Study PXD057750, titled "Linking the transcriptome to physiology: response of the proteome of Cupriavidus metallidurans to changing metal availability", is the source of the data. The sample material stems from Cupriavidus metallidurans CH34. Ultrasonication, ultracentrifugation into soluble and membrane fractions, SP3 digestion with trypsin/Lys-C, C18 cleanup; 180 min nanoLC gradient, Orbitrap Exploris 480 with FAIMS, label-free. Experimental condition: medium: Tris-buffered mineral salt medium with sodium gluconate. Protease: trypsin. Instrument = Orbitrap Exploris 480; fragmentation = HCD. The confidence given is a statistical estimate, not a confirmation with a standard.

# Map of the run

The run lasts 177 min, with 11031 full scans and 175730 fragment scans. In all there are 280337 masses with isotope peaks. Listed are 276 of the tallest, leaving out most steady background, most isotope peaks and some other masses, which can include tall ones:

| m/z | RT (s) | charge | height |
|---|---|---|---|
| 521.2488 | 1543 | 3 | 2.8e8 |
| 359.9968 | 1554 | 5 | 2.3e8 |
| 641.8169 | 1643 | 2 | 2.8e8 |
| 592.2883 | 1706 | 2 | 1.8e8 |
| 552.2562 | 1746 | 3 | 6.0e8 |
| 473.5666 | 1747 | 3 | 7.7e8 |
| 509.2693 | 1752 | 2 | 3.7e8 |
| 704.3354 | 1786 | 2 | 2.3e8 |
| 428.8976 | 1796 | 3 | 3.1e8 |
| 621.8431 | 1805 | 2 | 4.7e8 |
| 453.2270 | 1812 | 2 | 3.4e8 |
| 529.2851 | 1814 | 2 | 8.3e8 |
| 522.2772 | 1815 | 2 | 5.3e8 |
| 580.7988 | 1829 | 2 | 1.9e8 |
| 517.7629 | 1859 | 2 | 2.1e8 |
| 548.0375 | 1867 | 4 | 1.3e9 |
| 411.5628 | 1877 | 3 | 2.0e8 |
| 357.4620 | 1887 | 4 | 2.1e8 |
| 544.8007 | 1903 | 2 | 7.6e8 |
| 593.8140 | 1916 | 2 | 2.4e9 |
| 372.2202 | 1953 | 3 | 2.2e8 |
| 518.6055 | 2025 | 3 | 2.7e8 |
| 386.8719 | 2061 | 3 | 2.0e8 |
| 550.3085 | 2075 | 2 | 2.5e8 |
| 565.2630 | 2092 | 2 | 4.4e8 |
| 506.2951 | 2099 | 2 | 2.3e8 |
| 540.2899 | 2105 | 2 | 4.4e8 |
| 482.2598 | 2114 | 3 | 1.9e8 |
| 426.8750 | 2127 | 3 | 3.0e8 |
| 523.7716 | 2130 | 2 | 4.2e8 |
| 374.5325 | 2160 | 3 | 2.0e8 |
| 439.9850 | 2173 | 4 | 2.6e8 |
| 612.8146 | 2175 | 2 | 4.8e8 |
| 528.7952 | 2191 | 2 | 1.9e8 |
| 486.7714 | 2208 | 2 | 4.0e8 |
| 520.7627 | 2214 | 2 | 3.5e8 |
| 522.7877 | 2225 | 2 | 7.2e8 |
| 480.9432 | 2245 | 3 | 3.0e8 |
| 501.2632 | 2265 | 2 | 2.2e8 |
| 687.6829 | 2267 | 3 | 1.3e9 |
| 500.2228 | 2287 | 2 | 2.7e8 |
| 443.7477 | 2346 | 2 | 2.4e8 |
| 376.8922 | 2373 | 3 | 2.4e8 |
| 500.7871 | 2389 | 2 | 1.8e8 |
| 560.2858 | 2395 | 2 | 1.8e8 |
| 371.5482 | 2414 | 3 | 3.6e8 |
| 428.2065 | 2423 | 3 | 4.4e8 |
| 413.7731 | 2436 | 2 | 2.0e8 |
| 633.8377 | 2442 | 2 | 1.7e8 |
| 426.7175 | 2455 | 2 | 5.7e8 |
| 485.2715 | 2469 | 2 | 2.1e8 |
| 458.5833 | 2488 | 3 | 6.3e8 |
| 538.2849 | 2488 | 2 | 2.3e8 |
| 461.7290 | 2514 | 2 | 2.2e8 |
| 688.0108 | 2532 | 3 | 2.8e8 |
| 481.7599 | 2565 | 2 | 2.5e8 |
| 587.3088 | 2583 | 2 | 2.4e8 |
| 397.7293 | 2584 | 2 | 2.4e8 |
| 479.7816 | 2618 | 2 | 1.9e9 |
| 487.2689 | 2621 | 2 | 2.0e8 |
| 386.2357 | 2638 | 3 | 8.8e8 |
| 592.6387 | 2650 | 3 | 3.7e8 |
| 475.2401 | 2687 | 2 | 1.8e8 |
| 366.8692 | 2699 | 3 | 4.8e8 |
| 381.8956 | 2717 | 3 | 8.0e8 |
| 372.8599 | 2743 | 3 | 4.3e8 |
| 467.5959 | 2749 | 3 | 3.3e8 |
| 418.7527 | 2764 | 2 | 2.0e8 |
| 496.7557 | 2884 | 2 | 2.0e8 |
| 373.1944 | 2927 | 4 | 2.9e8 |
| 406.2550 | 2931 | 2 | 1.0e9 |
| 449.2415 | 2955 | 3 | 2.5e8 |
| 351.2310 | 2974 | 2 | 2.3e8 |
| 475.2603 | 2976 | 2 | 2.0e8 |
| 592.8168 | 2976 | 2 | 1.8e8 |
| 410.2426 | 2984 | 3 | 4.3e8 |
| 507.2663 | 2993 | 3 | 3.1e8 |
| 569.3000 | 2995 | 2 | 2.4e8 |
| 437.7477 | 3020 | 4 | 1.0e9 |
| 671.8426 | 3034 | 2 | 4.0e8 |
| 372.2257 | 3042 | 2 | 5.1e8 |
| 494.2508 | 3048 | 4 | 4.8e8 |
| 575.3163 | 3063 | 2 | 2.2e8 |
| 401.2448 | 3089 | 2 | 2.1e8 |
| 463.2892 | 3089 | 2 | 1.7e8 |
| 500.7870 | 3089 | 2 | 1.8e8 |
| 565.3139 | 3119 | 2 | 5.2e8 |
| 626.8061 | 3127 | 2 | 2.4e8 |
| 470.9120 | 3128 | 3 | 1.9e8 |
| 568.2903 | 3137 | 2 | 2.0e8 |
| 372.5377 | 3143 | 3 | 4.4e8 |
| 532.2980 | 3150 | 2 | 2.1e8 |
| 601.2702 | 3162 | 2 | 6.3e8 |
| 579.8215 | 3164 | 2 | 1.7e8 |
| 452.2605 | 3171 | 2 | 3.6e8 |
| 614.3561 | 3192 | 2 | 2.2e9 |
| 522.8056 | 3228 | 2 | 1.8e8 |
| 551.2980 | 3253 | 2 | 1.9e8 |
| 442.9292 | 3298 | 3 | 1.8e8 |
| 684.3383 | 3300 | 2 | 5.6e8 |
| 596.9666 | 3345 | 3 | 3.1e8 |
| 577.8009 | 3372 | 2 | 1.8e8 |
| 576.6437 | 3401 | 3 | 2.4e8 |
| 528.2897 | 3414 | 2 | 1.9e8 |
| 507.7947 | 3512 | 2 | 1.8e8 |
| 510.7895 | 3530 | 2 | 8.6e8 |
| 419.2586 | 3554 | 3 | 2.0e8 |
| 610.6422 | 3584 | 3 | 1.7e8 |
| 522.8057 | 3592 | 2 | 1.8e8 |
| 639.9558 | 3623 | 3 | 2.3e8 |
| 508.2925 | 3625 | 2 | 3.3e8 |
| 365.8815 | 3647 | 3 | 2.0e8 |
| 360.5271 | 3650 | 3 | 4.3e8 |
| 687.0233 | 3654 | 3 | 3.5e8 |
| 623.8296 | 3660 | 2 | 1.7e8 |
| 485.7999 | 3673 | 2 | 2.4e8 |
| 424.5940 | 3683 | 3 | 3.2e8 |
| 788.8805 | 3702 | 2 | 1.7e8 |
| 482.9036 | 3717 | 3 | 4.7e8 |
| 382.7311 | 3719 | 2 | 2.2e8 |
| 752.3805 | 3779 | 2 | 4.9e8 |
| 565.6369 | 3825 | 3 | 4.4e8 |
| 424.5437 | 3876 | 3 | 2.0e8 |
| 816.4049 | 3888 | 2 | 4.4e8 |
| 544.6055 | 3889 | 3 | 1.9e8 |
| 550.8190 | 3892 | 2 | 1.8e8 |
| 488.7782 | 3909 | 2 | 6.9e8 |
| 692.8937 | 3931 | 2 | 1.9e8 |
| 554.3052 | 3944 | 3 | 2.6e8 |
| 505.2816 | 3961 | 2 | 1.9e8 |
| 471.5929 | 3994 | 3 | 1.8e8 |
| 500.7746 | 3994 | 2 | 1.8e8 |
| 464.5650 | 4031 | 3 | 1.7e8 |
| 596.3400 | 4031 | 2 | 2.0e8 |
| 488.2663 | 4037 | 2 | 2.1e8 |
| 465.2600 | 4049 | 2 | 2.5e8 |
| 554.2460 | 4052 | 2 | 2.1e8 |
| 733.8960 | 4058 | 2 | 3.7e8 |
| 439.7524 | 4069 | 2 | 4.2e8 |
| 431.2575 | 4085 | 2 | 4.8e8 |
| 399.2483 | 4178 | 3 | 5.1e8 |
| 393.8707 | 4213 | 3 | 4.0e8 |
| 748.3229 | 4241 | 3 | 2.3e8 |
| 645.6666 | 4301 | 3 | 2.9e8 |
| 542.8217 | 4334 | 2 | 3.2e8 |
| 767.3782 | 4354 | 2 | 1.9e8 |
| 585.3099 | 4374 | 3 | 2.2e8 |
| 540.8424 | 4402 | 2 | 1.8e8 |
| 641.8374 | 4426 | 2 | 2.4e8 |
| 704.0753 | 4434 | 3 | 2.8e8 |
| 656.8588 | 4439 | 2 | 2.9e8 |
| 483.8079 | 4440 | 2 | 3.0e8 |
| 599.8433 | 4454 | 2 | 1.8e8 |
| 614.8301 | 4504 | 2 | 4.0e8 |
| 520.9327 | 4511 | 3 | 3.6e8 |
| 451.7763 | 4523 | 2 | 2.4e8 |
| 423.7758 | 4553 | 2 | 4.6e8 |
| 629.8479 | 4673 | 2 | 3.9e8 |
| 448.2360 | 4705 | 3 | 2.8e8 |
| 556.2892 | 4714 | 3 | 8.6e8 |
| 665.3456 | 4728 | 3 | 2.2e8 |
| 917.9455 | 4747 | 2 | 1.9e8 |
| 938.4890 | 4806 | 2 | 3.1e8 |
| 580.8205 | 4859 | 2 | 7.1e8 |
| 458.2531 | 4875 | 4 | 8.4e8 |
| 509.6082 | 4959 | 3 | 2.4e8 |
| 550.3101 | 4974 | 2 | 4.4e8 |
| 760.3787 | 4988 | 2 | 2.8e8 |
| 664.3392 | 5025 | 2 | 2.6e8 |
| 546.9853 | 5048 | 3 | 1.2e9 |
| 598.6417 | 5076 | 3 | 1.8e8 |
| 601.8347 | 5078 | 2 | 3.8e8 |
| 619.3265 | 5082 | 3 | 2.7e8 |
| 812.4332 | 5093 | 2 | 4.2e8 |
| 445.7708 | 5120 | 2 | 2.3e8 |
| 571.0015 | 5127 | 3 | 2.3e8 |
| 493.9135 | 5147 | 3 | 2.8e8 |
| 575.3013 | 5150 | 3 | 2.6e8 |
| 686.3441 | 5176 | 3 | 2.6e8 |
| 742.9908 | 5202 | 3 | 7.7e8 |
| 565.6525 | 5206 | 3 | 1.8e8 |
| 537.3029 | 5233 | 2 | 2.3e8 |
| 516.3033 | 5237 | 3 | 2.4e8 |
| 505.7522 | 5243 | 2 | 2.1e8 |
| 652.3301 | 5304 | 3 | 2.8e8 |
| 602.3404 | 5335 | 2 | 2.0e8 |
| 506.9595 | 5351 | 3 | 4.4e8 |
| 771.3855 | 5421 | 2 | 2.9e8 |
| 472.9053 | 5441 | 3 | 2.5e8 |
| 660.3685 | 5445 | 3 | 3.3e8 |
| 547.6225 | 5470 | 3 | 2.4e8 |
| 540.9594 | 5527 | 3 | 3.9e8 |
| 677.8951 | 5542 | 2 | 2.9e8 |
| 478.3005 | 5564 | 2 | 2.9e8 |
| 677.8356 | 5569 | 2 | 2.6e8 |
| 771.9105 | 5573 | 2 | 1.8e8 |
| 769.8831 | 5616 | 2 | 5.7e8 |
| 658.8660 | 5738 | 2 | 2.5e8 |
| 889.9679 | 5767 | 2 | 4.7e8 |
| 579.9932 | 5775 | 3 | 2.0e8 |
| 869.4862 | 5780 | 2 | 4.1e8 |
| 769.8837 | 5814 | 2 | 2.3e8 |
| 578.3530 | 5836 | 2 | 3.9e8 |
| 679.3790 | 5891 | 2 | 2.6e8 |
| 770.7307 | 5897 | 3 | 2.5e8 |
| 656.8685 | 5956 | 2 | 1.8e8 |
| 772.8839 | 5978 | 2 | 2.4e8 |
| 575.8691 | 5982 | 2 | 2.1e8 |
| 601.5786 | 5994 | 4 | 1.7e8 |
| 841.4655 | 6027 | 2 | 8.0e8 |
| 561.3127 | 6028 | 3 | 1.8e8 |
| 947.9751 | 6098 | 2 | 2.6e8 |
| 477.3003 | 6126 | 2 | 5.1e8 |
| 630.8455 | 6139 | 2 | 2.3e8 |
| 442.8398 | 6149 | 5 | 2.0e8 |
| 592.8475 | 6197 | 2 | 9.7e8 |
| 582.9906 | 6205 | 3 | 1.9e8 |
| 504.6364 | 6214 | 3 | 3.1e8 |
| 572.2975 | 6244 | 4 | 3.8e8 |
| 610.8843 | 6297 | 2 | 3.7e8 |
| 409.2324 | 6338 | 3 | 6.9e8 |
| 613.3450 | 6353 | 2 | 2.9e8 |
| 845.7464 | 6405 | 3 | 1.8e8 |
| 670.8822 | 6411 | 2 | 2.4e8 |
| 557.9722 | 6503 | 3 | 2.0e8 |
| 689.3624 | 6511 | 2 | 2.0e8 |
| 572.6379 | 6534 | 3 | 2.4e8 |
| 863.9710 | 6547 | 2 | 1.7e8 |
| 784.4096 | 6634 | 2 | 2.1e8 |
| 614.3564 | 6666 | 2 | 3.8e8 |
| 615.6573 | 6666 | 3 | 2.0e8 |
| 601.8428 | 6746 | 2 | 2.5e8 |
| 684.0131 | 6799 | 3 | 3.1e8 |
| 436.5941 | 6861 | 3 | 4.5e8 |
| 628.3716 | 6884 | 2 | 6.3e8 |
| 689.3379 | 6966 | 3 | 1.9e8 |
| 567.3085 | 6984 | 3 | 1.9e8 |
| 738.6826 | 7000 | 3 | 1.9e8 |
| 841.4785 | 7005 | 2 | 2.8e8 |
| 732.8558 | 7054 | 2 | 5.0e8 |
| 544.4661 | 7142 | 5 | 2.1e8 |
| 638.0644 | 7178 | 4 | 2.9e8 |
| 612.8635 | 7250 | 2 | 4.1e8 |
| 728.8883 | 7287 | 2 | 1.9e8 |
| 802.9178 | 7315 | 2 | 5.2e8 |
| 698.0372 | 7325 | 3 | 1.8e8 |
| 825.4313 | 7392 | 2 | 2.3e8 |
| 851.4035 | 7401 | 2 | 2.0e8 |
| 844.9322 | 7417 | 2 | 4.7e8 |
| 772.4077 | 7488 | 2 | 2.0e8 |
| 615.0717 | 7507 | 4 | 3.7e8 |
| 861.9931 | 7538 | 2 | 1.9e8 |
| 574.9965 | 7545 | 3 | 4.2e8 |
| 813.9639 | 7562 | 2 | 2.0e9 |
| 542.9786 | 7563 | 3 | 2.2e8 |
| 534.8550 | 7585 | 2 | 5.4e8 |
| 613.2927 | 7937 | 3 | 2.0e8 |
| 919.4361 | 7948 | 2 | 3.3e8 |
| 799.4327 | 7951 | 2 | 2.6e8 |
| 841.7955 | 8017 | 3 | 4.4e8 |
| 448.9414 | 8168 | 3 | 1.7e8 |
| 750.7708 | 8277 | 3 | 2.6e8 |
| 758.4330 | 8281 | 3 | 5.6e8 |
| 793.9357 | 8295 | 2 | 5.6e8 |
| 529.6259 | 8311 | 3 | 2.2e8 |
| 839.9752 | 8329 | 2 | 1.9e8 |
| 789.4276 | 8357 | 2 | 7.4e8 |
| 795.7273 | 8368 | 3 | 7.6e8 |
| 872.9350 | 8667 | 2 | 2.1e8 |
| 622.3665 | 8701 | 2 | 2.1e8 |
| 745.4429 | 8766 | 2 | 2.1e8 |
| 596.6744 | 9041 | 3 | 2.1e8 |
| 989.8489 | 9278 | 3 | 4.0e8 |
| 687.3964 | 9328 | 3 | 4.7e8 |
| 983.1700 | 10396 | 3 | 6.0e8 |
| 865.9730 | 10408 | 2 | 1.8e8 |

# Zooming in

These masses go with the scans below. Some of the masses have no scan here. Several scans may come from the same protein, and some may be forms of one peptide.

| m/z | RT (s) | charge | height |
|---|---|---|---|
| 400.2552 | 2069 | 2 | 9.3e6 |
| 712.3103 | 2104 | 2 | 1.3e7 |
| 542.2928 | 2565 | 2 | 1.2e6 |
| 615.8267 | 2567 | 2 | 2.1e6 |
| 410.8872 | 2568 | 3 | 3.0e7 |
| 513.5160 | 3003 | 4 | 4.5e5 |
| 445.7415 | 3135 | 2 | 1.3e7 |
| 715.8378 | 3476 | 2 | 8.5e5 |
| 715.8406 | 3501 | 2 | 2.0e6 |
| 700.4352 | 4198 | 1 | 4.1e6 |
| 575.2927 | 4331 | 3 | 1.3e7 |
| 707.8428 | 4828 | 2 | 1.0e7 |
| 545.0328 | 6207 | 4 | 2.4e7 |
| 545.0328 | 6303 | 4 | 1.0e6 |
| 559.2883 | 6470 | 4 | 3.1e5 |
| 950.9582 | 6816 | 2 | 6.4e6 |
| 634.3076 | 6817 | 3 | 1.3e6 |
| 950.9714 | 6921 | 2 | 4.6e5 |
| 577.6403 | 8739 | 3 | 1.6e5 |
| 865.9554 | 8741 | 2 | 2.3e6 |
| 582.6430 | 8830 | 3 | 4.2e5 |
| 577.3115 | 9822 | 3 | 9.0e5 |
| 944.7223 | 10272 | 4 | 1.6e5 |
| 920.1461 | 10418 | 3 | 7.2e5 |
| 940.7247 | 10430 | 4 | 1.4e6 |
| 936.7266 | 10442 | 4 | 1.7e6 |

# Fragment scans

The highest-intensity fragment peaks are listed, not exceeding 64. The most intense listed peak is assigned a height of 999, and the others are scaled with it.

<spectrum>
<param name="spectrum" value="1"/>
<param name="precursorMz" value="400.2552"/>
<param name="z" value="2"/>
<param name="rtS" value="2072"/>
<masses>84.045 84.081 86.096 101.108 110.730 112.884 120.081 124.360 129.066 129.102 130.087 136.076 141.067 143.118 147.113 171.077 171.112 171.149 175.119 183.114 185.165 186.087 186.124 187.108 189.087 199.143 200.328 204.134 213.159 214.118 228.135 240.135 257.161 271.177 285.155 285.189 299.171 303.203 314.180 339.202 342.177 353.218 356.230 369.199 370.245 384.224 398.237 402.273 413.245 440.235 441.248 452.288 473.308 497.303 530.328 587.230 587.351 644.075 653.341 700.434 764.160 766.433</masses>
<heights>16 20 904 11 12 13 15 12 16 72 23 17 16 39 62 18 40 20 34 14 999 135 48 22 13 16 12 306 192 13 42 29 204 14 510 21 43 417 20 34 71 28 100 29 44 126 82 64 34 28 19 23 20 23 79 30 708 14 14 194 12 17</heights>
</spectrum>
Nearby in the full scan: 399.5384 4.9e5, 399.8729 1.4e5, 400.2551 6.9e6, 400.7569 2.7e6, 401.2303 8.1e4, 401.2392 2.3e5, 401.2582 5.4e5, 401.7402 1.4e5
Labelled peaks:
147.113  y1+
204.134  y2+
303.203  y3+
402.273  y4+
473.308  y5+
530.328  y6+
587.351  y7+
700.434  y8+
213.159  b2+
398.237  b5+
497.303  b6+
129.102  y1-H2O+
130.087  y1-NH3+
186.124  y2-H2O+
187.108  y2-NH3+
185.165  a2+
370.245  a5+
129.066  int GA
143.118  int LG-CO
171.112  int LG
171.149  int VV-CO
186.087  int GGA
199.143  int VV
228.135  int LGG
285.155  int GGAV
299.171  int LGGA
84.081  immonium K-NH3
86.096  immonium L/I
101.108  immonium K
Suggested sequence: VLGGAVVGK
How sure: 0.99
Also possible: none found

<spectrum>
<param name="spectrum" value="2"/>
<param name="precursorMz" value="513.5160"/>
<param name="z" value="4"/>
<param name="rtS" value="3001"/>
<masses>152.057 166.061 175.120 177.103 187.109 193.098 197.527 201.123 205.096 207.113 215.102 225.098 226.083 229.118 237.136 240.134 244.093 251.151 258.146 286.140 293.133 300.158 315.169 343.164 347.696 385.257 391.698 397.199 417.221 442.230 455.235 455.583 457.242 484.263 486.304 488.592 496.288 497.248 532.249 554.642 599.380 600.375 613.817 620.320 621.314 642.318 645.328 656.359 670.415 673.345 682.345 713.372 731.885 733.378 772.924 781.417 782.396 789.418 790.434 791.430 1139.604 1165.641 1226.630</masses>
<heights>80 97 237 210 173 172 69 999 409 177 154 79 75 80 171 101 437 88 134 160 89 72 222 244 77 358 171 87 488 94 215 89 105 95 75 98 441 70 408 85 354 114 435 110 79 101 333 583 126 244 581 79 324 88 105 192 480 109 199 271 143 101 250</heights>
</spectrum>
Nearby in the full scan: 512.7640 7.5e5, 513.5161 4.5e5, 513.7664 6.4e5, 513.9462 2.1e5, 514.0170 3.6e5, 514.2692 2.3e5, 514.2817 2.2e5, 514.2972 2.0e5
Labelled peaks:
175.120  y1+
417.221  y4+
532.249  y5+
645.328  y6+
782.396  y7+
391.698  y7++
484.263  y8++
1139.604  y10+
1226.630  y11+
613.817  y11++
682.345  y12++
455.235  y12+++
731.885  y13++
781.417  y14++
205.096  b2+
673.345  y12-H2O++
177.103  a2+
244.093  int GAD
286.140  int ADV
343.164  int GADV
Suggested sequence: FGADVVVHSATK(+57.02)HIDGQGR
How sure: 0.90
Also possible: none found

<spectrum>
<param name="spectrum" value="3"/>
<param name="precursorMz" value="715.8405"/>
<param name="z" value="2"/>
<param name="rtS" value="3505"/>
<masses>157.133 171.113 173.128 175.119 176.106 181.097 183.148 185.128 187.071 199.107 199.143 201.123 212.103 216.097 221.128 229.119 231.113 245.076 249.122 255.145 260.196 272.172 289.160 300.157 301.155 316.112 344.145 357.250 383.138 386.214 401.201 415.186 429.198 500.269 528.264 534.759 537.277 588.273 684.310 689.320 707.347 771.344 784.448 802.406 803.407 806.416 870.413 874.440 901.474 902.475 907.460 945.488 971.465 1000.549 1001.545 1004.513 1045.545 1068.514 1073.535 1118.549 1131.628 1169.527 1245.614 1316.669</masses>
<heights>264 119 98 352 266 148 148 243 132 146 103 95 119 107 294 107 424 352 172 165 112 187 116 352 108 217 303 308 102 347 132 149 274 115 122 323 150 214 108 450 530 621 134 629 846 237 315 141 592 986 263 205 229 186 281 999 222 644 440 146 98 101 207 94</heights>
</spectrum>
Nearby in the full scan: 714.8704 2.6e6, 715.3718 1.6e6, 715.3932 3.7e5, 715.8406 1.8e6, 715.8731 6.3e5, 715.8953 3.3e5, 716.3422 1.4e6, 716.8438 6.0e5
Labelled peaks:
175.119  y1+
537.277  y4+
684.310  y5+
771.344  y6+
870.413  y7+
971.465  y8+
1068.514  y9+
534.759  y9++
249.122  b2+
1169.527  b10+
707.347  y6-CH4SO+
806.416  y7-CH4SO+
907.460  y8-CH4SO+
1004.513  y9-CH4SO+
1118.549  y10-CH4SO+
231.113  b2-H2O+
221.128  a2+
Suggested sequence: FTNPTVSM(+15.99)FQSR
How sure: 0.99
Also possible: none found

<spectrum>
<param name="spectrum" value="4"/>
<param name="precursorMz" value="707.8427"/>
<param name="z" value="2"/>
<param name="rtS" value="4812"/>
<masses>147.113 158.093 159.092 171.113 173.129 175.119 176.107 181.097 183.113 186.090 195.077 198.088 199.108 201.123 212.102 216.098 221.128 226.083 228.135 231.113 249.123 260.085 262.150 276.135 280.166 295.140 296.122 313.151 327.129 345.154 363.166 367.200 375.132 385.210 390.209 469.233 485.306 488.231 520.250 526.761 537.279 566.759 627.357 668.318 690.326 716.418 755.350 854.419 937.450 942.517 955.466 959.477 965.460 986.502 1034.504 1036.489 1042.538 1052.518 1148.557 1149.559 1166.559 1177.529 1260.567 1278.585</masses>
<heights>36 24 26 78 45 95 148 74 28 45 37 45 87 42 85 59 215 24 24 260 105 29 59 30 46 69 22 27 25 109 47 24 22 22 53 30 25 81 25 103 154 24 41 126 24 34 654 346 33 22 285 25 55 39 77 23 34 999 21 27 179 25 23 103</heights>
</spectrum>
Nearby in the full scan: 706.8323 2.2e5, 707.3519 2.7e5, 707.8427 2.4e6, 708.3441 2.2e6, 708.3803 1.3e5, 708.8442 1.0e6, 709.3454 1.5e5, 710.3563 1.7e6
Relative to scan 3, this peptide measures about 16.00 Da lighter. Shared peaks include scan 3's b2+, y1+ and y4+. Shifted by that mass: that scan's y5+ to 668.318, y6+ to 755.350, y7+ to 854.419, y8+ to 955.466, y9+ to 1052.518.
Labelled peaks:
175.119  y1+
262.150  y2+
390.209  y3+
537.279  y4+
668.318  y5+
755.350  y6+
854.419  y7+
955.466  y8+
1052.518  y9+
526.761  y9++
1166.559  y10+
249.123  b2+
363.166  b3+
158.093  y1-NH3+
520.250  y4-NH3+
937.450  y8-H2O+
469.233  y8-H2O++
1034.504  y9-H2O+
1148.557  y10-H2O+
231.113  b2-H2O+
345.154  b3-H2O+
221.128  a2+
171.113  int PT-CO
173.129  int TV-CO
181.097  int PT-H2O
183.113  int TV-H2O
198.088  int TN-H2O
199.108  int PT
201.123  int TV
212.102  int NP
216.098  int TN
276.135  int FQ
295.140  int TNP-H2O
313.151  int TNP
385.210  int PTVS
1149.559  y10-H2O+ 13C
Suggested sequence: FTNPTVSMFQSR
How sure: 0.99
Also possible: none found

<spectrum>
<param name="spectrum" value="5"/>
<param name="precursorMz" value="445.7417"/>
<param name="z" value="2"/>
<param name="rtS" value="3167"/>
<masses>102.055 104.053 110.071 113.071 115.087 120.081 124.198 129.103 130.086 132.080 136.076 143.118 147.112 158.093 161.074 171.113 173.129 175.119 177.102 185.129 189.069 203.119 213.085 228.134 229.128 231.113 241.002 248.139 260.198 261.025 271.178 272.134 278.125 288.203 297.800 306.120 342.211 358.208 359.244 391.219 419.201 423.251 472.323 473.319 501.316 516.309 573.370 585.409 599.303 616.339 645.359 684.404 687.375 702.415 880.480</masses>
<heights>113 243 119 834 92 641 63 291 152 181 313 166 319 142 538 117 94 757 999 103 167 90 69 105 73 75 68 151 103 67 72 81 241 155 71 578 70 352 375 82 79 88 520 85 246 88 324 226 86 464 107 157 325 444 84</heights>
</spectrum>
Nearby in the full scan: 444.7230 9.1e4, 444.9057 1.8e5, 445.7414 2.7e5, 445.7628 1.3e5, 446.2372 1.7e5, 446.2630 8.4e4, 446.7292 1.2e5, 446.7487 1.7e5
Labelled peaks:
175.119  y1+
288.203  y2+
359.244  y3+
472.323  y4+
573.370  y5+
702.415  y6+
189.069  b2+
158.093  y1-NH3+
271.178  y2-NH3+
342.211  y3-NH3+
684.404  y6-H2O+
161.074  a2+
102.055  immonium E
104.053  immonium M
Suggested sequence: GMETLAIR
How sure: 0.99
Also possible: none found

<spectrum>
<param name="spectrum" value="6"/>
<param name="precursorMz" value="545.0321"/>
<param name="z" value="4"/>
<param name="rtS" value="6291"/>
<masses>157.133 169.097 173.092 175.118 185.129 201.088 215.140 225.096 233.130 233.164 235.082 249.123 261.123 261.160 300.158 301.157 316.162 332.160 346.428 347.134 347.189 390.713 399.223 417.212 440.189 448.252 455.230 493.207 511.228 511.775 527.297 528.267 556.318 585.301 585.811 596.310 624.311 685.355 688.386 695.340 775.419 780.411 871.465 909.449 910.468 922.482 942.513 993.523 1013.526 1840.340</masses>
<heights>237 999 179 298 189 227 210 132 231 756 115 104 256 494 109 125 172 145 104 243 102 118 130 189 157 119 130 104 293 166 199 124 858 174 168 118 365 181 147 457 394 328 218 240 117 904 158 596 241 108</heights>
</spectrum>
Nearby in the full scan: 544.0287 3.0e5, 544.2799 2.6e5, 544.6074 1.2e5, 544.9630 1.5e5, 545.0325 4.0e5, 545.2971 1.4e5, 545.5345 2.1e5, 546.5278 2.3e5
Labelled peaks:
175.118  y1+
556.318  y5+
347.189  y6++
780.411  y7+
390.713  y7++
909.449  y8+
455.230  y8++
511.775  y9++
585.301  y10++
685.355  y12++
225.096  b2+
440.189  b4+
511.228  b5+
624.311  b6+
695.340  b7+
493.207  b5-H2O+
Suggested sequence: HSQSALAIAEFLESHPAVNR
How sure: 0.99
Also possible: none found

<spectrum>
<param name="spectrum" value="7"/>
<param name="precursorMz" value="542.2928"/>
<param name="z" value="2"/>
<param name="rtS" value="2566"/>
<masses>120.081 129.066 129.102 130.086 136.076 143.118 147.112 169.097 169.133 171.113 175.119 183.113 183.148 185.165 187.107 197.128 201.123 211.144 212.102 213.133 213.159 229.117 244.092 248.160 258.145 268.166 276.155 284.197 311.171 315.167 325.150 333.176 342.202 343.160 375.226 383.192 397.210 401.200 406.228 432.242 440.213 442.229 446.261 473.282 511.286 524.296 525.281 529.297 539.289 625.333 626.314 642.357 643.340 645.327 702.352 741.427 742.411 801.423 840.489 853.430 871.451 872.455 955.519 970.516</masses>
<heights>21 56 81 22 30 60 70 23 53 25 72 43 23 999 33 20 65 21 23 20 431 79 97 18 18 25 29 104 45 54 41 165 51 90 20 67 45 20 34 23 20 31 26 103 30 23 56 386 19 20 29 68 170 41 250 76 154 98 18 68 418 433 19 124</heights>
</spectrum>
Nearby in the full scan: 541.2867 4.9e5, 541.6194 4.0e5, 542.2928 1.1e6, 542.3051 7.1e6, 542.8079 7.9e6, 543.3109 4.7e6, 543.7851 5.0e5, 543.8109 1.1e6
Labelled peaks:
147.112  y1+
248.160  y2+
406.228  y4+
642.357  y6+
741.427  y7+
840.489  y8+
955.519  y9+
129.066  b2+
244.092  b3+
343.160  b4+
442.229  b5+
383.192  b8++
129.102  y1-H2O+
130.086  y1-NH3+
525.281  y5-H2O+
625.333  y6-NH3+
325.150  b4-H2O+
315.167  a4+
Suggested sequence: GADVVVHSATK
How sure: 0.90
Also possible: none found

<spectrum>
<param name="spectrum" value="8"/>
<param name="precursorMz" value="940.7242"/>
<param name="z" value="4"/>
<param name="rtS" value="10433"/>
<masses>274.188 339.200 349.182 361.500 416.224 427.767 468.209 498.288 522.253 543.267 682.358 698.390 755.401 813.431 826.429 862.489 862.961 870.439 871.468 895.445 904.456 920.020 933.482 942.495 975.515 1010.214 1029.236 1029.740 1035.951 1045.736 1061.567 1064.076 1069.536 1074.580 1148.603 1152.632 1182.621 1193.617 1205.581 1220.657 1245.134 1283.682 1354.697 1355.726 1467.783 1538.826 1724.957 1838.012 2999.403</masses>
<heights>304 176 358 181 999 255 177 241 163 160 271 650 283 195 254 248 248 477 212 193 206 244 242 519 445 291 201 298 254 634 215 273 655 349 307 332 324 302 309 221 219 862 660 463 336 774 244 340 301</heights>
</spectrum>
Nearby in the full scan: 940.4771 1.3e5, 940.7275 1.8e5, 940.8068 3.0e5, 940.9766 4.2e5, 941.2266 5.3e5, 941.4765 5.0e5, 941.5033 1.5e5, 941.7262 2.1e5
Labelled peaks:
349.182  y3+
698.390  y6+
813.431  y7+
870.439  y8+
1069.536  y10+
1182.621  y11+
1283.682  y12+
1354.697  y13+
1467.783  y14+
1538.826  y15+
1724.957  y17+
862.961  y17++
1838.012  y18+
498.288  b5+
755.401  b8+
826.429  b9+
Suggested sequence: LAALEGAEAC(+57.02)M(+15.99)ATASGMSAILSVALATLQAGDHLVSSR
How sure: 0.45
Also possible: LAALEGAEAC(+57.02)MATASGM(+15.99)SAILSVALATLQAGDHLVSSR, 0.45

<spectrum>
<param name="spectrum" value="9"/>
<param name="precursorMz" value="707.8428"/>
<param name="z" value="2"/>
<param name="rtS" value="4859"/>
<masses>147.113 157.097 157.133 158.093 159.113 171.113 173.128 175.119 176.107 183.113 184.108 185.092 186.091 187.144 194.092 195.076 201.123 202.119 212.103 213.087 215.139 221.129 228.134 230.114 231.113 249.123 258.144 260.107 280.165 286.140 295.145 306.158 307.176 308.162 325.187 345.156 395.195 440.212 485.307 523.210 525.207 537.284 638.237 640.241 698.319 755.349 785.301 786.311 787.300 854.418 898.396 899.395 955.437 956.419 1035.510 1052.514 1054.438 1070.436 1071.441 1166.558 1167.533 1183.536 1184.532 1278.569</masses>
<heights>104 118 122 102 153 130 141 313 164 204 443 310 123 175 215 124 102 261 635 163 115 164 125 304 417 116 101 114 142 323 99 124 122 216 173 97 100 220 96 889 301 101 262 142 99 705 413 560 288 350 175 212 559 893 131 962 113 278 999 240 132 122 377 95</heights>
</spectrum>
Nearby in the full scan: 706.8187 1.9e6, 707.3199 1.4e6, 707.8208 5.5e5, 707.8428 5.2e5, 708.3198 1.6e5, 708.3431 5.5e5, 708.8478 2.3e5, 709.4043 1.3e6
The same precursor as scan 4. Recurring here: that scan's b2+, y1+, y4+, y6+, y7+, y9+ and y10+.
Labelled peaks:
175.119  y1+
537.284  y4+
755.349  y6+
854.418  y7+
1052.514  y9+
1166.558  y10+
249.123  b2+
158.093  y1-NH3+
231.113  b2-H2O+
345.156  b3-H2O+
221.129  a2+
Suggested sequence: FTNPTVSMFQSR
How sure: 0.99
Also possible: none found

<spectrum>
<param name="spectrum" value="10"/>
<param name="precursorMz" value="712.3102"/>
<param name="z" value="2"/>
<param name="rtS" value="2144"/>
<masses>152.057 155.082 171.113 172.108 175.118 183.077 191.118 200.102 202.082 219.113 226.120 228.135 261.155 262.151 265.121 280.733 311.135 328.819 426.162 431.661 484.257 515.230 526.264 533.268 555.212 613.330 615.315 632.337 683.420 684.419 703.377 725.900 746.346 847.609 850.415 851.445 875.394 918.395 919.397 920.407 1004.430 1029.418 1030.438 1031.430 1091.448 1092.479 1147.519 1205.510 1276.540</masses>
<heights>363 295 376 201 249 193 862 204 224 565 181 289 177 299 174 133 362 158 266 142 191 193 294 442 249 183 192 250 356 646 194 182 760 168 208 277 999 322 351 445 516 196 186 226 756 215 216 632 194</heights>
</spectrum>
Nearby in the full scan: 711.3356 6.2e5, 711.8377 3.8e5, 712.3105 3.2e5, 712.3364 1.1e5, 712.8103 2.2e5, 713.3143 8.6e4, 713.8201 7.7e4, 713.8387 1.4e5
Labelled peaks:
175.118  y1+
262.151  y2+
526.264  y4+
746.346  y6+
875.394  y7+
1004.430  y8+
1205.510  y10+
1276.540  y11+
219.113  b2+
191.118  a2+
Suggested sequence: FANSEEGYTYSR
How sure: 0.99
Also possible: none found

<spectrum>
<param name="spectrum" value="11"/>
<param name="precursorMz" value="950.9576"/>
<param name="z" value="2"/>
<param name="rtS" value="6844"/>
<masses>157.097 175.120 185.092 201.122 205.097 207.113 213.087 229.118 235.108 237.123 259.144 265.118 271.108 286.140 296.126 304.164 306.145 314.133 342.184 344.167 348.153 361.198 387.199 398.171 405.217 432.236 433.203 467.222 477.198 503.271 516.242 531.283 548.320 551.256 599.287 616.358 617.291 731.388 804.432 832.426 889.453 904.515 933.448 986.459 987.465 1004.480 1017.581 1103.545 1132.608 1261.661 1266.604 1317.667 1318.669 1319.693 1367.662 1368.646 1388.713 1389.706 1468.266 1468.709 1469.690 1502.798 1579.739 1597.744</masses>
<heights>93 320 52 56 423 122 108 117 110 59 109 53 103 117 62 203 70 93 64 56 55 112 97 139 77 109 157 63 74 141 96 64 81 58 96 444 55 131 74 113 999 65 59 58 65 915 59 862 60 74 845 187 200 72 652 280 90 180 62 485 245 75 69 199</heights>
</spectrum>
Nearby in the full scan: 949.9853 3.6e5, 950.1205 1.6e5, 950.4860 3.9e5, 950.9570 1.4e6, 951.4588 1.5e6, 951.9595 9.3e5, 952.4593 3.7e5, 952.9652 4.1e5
Labelled peaks:
175.120  y1+
361.198  y2+
432.236  y3+
503.271  y4+
616.358  y5+
731.388  y6+
832.426  y7+
889.453  y8+
1004.480  y9+
1103.545  y10+
1266.604  y11+
1367.662  y12+
1468.709  y13+
1597.744  y14+
205.097  b2+
304.164  b3+
433.203  b4+
1469.690  b14+
344.167  y2-NH3+
986.459  y9-H2O+
987.465  y9-NH3+
1579.739  y14-H2O+
516.242  b5-H2O+
617.291  b6-H2O+
157.097  int GV
201.122  int VE-CO
229.118  int VE
237.123  int TY-CO
265.118  int TY
286.140  int GVE
Suggested sequence: FGVETTYVDGTDLAAWR
How sure: 0.99
Also possible: none found

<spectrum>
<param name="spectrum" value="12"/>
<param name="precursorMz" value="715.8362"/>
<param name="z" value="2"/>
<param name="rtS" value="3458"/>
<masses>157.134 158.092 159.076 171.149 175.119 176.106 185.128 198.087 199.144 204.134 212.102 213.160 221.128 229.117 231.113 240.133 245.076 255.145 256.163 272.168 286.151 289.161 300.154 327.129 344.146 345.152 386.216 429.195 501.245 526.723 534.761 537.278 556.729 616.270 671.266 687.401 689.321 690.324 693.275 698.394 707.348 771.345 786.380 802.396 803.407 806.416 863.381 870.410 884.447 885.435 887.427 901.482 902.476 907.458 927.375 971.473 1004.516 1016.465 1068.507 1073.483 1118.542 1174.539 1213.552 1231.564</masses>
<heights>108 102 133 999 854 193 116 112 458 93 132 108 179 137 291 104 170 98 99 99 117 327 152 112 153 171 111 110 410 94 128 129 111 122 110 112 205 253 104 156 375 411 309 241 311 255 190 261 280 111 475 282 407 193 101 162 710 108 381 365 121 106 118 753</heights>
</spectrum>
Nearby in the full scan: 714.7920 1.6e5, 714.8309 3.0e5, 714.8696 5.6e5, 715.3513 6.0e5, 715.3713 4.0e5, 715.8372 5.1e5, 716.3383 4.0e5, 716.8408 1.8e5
Same precursor as scan 3. The peaks in common include that scan's y1+, y4+, y6+, y7+, y9+ and y9++.
Labelled peaks:
175.119  y1+
537.278  y4+
771.345  y6+
870.410  y7+
1068.507  y9+
534.761  y9++
158.092  y1-NH3+
707.348  y6-CH4SO+
806.416  y7-CH4SO+
907.458  y8-CH4SO+
1004.516  y9-CH4SO+
231.113  b2-H2O+
345.152  b3-H2O+
221.128  a2+
Suggested sequence: FTNPTVSM(+15.99)FQSR
How sure: 0.90
Also possible: none found
Likely interfering peptide: VVGTGETGLDYYR, 2+, precursor 715.35. Ions: b2+ 199.144, b3+ 256.163, y3+ 501.245, y4+ 616.270, y6+ 786.380, y7+ 887.427, y8+ 1016.465, y9+ 1073.483, y10+ 1174.539, y11+ 1231.564

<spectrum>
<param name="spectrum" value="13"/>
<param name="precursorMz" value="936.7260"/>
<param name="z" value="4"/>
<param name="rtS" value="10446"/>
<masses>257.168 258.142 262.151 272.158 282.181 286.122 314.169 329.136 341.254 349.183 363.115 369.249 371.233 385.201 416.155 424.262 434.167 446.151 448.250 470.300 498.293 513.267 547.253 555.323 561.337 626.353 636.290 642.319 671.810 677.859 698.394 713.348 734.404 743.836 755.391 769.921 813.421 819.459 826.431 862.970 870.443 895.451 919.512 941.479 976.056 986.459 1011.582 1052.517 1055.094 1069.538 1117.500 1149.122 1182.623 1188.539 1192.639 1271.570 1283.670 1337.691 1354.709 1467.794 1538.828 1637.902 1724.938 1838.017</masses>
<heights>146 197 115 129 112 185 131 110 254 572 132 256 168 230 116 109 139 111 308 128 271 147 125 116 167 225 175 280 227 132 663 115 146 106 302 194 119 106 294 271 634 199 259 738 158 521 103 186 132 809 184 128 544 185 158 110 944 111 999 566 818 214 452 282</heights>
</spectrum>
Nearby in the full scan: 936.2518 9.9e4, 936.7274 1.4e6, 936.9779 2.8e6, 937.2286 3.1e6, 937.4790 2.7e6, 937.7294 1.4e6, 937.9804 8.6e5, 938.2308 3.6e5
Labelled peaks:
262.151  y2+
349.183  y3+
448.250  y4+
561.337  y5+
698.394  y6+
813.421  y7+
870.443  y8+
941.479  y9+
1069.538  y10+
1182.623  y11+
1283.670  y12+
1354.709  y13+
677.859  y13++
1467.794  y14+
734.404  y14++
1538.828  y15+
769.921  y15++
1637.902  y16+
819.459  y16++
1724.938  y17+
862.970  y17++
1838.017  y18+
919.512  y18++
976.056  y19++
1011.582  y20++
1055.094  y21++
1149.122  y23++
1192.639  y24++
369.249  b4+
498.293  b5+
626.353  b7+
755.391  b8+
826.431  b9+
986.459  b10+
1117.500  b11+
1188.539  b12+
1052.517  y10-NH3+
1337.691  y13-NH3+
1271.570  b13-H2O+
341.254  a4+
470.300  a5+
272.158  int SAI
314.169  int ALE
363.115  int AC(+57.02)M
Suggested sequence: LAALEGAEAC(+57.02)MATASGMSAILSVALATLQAGDHLVSSR
How sure: 0.99
Also possible: none found

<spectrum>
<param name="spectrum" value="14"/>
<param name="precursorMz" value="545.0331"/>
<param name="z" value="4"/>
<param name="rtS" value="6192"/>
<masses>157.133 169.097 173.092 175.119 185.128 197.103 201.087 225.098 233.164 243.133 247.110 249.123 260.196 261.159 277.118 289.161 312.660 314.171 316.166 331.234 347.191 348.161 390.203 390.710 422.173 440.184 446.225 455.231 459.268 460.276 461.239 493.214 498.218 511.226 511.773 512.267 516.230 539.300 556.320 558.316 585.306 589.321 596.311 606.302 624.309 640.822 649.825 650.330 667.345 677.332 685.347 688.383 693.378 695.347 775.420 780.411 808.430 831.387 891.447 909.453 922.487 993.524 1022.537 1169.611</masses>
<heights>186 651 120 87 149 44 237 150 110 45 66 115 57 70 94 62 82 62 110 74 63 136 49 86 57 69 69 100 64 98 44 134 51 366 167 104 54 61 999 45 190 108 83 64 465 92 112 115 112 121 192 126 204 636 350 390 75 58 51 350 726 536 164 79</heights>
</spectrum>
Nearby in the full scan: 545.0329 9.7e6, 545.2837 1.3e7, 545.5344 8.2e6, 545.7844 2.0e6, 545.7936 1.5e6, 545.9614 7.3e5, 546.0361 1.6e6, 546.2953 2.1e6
Same precursor as scan 6, but 2 min earlier. Recurring here: that scan's y6++, y7+, y7++, y8+, y8++, y9++, y10++ and y12++.
Labelled peaks:
175.119  y1+
289.161  y2+
459.268  y4+
556.320  y5+
693.378  y6+
347.191  y6++
780.411  y7+
390.710  y7++
909.453  y8+
455.231  y8++
1022.537  y9+
511.773  y9++
1169.611  y10+
585.306  y10++
649.825  y11++
685.347  y12++
225.098  b2+
440.184  b4+
511.226  b5+
624.309  b6+
312.660  b6++
695.347  b7+
808.430  b8+
891.447  y8-H2O+
446.225  y8-H2O++
640.822  y11-H2O++
493.214  b5-H2O+
247.110  b5-H2O++
606.302  b6-H2O+
677.332  b7-H2O+
197.103  a2+
596.311  a6+
157.133  int AL-CO
169.097  int PA
173.092  int AE-CO
185.128  int AL
201.087  int AE
233.164  int FL-CO
243.133  int LE
249.123  int EF-CO
261.159  int FL
277.118  int EF
314.171  int IAE
390.203  int EFL
461.239  int IAEF
650.330  y11++ 13C
Suggested sequence: HSQSALAIAEFLESHPAVNR
How sure: 0.99
Also possible: none found

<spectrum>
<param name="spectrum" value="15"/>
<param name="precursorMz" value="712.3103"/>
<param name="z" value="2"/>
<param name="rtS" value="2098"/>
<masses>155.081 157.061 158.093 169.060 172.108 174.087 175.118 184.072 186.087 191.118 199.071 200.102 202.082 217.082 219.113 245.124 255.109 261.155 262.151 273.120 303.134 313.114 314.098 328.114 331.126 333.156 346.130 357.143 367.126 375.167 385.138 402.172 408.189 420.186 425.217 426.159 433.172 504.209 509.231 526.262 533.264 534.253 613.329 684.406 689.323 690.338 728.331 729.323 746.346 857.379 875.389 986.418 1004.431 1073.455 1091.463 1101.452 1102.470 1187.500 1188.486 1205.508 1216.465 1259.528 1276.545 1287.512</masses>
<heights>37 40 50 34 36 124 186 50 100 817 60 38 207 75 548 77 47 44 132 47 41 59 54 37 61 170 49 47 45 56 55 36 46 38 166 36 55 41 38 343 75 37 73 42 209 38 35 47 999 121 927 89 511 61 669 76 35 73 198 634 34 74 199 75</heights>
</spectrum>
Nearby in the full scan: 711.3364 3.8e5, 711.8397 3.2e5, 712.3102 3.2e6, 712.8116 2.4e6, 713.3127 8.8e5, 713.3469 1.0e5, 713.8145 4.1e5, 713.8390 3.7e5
The same precursor as scan 10. The peaks in common include scan 10's y1+, y2+, y4+, y6+, y7+, y8+, y10+ and y11+.
Labelled peaks:
175.118  y1+
262.151  y2+
425.217  y3+
526.262  y4+
689.323  y5+
746.346  y6+
875.389  y7+
1004.431  y8+
1091.463  y9+
1205.508  y10+
1276.545  y11+
219.113  b2+
333.156  b3+
420.186  b4+
158.093  y1-NH3+
245.124  y2-NH3+
408.189  y3-NH3+
509.231  y4-NH3+
728.331  y6-H2O+
729.323  y6-NH3+
857.379  y7-H2O+
986.418  y8-H2O+
1073.455  y9-H2O+
1187.500  y10-H2O+
1188.486  y10-NH3+
191.118  a2+
174.087  int NS-CO
184.072  int NS-H2O
186.087  int AN
199.071  int SE-H2O
202.082  int NS
217.082  int SE
255.109  int ANS-H2O
273.120  int ANS
313.114  int NSE-H2O
331.126  int NSE
Suggested sequence: FANSEEGYTYSR
How sure: 0.99
Also possible: none found

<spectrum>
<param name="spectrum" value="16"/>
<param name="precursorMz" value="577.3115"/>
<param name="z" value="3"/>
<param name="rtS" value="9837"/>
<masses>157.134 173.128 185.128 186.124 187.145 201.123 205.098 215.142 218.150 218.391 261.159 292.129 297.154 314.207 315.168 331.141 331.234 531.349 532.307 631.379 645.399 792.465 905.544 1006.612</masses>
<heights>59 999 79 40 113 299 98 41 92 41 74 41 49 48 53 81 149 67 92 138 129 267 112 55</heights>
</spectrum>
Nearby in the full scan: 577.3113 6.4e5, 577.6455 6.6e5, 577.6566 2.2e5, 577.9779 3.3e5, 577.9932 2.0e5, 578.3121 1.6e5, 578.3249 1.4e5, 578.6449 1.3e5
Labelled peaks:
218.150  y2+
331.234  y3+
531.349  y5+
645.399  y6+
792.465  y7+
905.544  y8+
1006.612  y9+
201.123  b2+
314.207  y3-NH3+
173.128  a2+
157.134  int LA-CO
185.128  int LA
205.098  int FG
261.159  int IF
292.129  int FGS
297.154  int NSI-H2O
315.168  int NSI
Suggested sequence: SIFGSTMTLFNSILAK
How sure: 0.99
Also possible: none found

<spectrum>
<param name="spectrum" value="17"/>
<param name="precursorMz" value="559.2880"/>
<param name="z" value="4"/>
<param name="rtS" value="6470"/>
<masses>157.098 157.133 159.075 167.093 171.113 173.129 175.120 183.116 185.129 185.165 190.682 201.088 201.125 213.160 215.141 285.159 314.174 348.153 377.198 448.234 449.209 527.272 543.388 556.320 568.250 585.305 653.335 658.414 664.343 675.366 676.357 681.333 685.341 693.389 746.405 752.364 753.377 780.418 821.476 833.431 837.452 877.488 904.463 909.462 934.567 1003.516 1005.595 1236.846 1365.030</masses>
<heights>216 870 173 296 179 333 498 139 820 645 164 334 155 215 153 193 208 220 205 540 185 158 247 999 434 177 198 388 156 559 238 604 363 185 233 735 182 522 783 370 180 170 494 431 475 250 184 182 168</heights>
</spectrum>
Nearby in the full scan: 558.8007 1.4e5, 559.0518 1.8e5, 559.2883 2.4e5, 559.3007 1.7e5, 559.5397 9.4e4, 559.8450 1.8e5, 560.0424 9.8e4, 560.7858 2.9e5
Labelled peaks:
175.120  y1+
556.320  y5+
693.389  y6+
780.418  y7+
909.462  y8+
585.305  y10++
685.341  y12++
568.250  b5+
681.333  b6+
752.364  b7+
676.357  y6-NH3+
904.463  y17-NH3++
167.093  a1+
653.335  a6+
285.159  int AVN
314.174  int IAE
Suggested sequence: (+57.02)-HSQSALAIAEFLESHPAVNR
How sure: 0.40
Also possible: H(+57.02)SQSALAIAEFLESHPAVNR, 0.30

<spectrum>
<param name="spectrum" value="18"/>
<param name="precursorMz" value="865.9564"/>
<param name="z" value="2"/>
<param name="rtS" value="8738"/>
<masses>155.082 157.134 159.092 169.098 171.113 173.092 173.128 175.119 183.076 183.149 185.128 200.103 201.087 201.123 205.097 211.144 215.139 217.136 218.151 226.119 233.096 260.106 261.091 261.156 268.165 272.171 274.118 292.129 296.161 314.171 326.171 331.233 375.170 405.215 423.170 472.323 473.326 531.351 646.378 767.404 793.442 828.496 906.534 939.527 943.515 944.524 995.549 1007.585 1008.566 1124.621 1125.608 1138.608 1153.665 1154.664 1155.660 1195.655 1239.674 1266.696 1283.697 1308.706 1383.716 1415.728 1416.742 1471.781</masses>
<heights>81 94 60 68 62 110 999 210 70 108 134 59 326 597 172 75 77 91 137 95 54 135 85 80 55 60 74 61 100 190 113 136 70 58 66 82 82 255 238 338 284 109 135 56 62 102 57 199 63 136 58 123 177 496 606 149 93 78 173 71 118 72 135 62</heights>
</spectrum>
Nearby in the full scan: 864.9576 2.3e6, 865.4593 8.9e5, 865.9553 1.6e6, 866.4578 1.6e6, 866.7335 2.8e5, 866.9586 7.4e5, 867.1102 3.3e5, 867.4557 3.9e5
Relative to scan 16, the neutral mass is about 0.99 Da heavier. Shared peaks include that scan's b2+, y2+, y3+ and y5+. Moved by the same mass: that scan's y6+ to 646.378, y7+ to 793.442, y8+ to 906.534, y9+ to 1007.585.
Labelled peaks:
218.151  y2+
331.233  y3+
531.351  y5+
646.378  y6+
793.442  y7+
906.534  y8+
1007.585  y9+
1138.608  y10+
1239.674  y11+
1383.716  y13+
201.123  b2+
405.215  b4+
1308.706  y12-H2O+
173.128  a2+
274.118  int FGS-H2O
292.129  int FGS
Suggested sequence: SIFGSTMTLFN(+0.98)SILAK
How sure: 0.99
Also possible: none found

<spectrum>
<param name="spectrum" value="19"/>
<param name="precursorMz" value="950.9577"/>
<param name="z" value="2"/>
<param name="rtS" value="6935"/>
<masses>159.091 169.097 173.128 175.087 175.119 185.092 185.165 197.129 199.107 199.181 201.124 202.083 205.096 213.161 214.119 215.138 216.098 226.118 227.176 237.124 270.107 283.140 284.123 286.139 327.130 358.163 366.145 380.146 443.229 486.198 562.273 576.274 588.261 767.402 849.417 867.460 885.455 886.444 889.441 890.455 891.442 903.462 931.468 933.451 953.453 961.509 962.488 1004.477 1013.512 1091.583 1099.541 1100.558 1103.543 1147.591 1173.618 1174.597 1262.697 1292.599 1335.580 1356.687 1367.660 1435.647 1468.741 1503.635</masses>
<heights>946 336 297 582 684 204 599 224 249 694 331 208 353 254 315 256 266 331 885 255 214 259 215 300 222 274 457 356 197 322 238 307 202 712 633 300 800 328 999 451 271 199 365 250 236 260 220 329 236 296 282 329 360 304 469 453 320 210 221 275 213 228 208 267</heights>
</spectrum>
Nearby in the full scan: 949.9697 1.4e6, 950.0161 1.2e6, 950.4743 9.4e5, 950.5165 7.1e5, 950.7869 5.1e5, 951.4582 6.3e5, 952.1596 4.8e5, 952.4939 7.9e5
The same precursor as scan 11, but 2 min later. Shared peaks include scan 11's b2+, y1+, y8+, y9+, y10+ and y12+.
Labelled peaks:
175.119  y1+
889.441  y8+
1004.477  y9+
1103.543  y10+
1367.660  y12+
205.096  b2+
159.091  immonium W
Suggested sequence: FGVETTYVDGTDLAAWR
How sure: 0.90
Also possible: none found

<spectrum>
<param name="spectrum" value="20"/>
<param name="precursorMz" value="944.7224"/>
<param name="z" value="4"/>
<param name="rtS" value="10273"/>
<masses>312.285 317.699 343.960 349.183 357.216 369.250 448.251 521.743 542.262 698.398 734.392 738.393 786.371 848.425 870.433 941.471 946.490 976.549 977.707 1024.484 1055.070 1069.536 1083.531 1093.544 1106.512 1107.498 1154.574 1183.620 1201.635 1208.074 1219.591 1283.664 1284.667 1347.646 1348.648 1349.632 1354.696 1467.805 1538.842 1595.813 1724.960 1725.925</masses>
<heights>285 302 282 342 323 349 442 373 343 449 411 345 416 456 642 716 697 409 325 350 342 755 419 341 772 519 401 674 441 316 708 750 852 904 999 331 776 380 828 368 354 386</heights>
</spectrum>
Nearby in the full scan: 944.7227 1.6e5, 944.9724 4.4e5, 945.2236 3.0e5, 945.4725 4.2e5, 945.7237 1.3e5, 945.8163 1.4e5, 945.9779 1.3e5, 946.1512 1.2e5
Compared with scan 13, this peptide measures about 31.99 Da heavier. Recurring here: scan 13's y10+, y12+, y13+, y14+, y14++, y15+, y17+ and y21++.
Labelled peaks:
349.183  y3+
448.251  y4+
698.398  y6+
870.433  y8+
941.471  y9+
1069.536  y10+
1283.664  y12+
1354.696  y13+
1467.805  y14+
734.392  y14++
1538.842  y15+
1724.960  y17+
1055.070  y21++
1093.544  y33+++
369.250  b4+
357.216  int ALAT
1284.667  y12+ 13C
Suggested sequence: LAALEGAEAC(+57.02)M(+15.99)ATASGM(+15.99)SAILSVALATLQAGDHLVSSR
How sure: 0.90
Also possible: none found

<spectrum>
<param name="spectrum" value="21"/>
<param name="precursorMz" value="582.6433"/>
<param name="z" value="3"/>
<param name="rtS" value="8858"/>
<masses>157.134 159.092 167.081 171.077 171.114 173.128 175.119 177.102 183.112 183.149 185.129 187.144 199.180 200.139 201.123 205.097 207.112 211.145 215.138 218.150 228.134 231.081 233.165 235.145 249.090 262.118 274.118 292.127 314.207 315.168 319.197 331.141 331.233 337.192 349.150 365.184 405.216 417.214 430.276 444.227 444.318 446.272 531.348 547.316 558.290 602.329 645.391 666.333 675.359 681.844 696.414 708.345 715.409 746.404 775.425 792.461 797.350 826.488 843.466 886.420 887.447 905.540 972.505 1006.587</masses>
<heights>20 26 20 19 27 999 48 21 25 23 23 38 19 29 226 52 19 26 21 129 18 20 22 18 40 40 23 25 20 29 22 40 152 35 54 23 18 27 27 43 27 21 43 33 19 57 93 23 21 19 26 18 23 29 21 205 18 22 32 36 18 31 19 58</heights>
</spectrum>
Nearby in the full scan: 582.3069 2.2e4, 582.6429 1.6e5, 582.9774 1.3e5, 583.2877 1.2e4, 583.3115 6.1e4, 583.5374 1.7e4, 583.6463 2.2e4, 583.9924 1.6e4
Compared with scan 16, the neutral mass is about 16.00 Da heavier. Shared peaks include scan 16's b2+, y2+, y3+, y5+, y6+, y7+ and y8+.
Labelled peaks:
218.150  y2+
331.233  y3+
444.318  y4+
531.348  y5+
645.391  y6+
792.461  y7+
905.540  y8+
1006.587  y9+
201.123  b2+
405.216  b4+
200.139  y2-H2O+
314.207  y3-NH3+
775.425  y7-NH3+
183.112  b2-H2O+
173.128  a2+
157.134  int LA-CO
177.102  int FG-CO
185.129  int LA
187.144  int TL-CO
205.097  int FG
215.138  int TL
231.081  int TM(+15.99)-H2O
249.090  int TM(+15.99)
262.118  int FN
274.118  int FGS-H2O
292.127  int FGS
315.168  int NSI
331.141  int FNS-H2O
349.150  int FNS
Suggested sequence: SIFGSTM(+15.99)TLFNSILAK
How sure: 0.99
Also possible: none found

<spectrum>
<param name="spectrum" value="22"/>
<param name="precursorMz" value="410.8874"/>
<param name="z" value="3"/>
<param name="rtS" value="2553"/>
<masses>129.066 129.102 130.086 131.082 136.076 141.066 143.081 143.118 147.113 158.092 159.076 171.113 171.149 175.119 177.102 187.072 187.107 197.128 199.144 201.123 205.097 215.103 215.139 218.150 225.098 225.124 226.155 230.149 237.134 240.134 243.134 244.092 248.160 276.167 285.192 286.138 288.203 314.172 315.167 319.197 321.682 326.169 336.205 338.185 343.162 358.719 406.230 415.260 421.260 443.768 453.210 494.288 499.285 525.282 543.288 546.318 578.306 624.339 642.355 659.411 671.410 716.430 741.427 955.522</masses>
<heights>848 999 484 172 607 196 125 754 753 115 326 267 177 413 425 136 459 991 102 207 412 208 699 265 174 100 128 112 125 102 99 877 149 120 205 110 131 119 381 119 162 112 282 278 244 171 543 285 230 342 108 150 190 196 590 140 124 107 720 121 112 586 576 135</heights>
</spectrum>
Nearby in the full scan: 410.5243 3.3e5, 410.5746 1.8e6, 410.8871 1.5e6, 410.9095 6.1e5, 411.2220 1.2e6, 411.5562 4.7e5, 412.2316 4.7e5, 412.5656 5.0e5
Against scan 7, this peptide measures about 147.07 Da heavier. Recurring here: that scan's y1+, y2+, y4+, y6+, y7+ and y9+.
Labelled peaks:
147.113  y1+
248.160  y2+
319.197  y3+
406.230  y4+
543.288  y5+
642.355  y6+
321.682  y6++
741.427  y7+
955.522  y9+
205.097  b2+
129.102  y1-H2O+
130.086  y1-NH3+
230.149  y2-H2O+
525.282  y5-H2O+
624.339  y6-H2O+
177.102  a2+
244.092  int GAD
286.138  int ADV
314.172  int DVV
336.205  int VVH
343.162  int GADV
Suggested sequence: FGADVVVHSATK
How sure: 0.99
Also possible: none found

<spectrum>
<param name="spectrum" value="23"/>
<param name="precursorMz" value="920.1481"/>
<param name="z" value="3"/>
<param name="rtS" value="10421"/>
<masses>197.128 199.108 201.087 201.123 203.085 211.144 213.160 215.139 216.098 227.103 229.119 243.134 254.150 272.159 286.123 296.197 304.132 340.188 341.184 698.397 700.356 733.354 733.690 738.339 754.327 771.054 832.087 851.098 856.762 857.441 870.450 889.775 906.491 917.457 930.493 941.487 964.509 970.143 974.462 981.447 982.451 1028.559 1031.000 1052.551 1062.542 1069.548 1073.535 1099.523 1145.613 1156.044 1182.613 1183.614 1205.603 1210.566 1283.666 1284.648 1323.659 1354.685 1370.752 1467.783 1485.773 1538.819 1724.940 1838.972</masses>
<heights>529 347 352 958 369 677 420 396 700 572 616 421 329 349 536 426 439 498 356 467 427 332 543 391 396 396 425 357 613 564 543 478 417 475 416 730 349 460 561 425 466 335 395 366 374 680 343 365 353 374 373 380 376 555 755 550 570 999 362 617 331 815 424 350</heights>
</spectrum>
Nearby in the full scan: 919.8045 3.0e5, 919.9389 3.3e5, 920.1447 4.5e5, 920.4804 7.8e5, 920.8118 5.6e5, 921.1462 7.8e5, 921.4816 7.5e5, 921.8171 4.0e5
Against scan 13, this peptide measures about 985.45 Da lighter. Recurring here: that scan's y9+, y10+, y11+, y12+, y13+, y14+, y15+ and y17+. Shifted by that mass: scan 13's b12+ to 203.085 (b2+ here).
Labelled peaks:
698.397  y6+
870.450  y8+
941.487  y9+
1069.548  y10+
1182.613  y11+
1283.666  y12+
1354.685  y13+
1467.783  y14+
1538.819  y15+
1724.940  y17+
203.085  b2+
304.132  b3+
341.184  y6-NH3++
1183.614  y24-H2O++
286.123  b3-H2O+
216.098  int ASG
254.150  int SAI-H2O
272.159  int SAI
Suggested sequence: MATASGMSAILSVALATLQAGDHLVSSR
How sure: 0.90
Also possible: none found

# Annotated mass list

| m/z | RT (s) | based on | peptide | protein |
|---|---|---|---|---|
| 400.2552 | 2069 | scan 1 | VLGGAVVGK | metB |
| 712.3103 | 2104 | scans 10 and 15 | FANSEEGYTYSR | metB |
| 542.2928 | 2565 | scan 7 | GADVVVHSATK | metB |
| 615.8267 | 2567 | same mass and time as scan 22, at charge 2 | FGADVVVHSATK | metB |
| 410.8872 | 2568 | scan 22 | FGADVVVHSATK | metB |
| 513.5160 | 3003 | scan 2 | FGADVVVHSATK(+57.02)HIDGQGR | metB |
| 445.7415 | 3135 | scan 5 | GMETLAIR | metB |
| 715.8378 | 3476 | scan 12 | FTNPTVSM(+15.99)FQSR | metB |
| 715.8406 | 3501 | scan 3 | FTNPTVSM(+15.99)FQSR | metB |
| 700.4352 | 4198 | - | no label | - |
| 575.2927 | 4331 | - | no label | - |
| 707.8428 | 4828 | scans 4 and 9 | FTNPTVSMFQSR | metB |
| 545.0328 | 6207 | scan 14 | HSQSALAIAEFLESHPAVNR | metB |
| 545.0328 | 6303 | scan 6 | HSQSALAIAEFLESHPAVNR | metB |
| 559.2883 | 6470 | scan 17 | (+57.02)-HSQSALAIAEFLESHPAVNR (only a guess) | metB, if the peptide is right |
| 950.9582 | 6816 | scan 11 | FGVETTYVDGTDLAAWR | metB |
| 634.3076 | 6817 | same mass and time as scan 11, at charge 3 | FGVETTYVDGTDLAAWR | metB |
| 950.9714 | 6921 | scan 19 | FGVETTYVDGTDLAAWR | metB |
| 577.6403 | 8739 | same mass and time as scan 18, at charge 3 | SIFGSTMTLFN(+0.98)SILAK | metB |
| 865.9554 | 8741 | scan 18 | SIFGSTMTLFN(+0.98)SILAK | metB |
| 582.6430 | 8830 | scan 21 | SIFGSTM(+15.99)TLFNSILAK | metB |
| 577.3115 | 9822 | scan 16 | SIFGSTMTLFNSILAK | metB |
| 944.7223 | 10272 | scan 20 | LAALEGAEAC(+57.02)M(+15.99)ATASGM(+15.99)SAILSVALATLQAGDHLVSSR | metB |
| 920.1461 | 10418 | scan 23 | MATASGMSAILSVALATLQAGDHLVSSR | metB |
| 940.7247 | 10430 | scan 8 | LAALEGAEAC(+57.02)M(+15.99)ATASGMSAILSVALATLQAGDHLVSSR (site uncertain) | metB |
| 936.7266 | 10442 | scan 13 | LAALEGAEAC(+57.02)MATASGMSAILSVALATLQAGDHLVSSR | metB |

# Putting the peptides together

- Scans 1, 2, 3, 4, 5, 6, 7, 8, 9, 10, 11, 12, 13, 14, 15, 16, 18, 19, 20, 21, 22 and 23: 12 peptides of O-succinylhomoserine sulfhydrylase (metB, Q1LKJ0). These scans cover residues 52-146, 202-229, 259-266 and 270-289 of its 402 residues. Scan 17 may belong here too.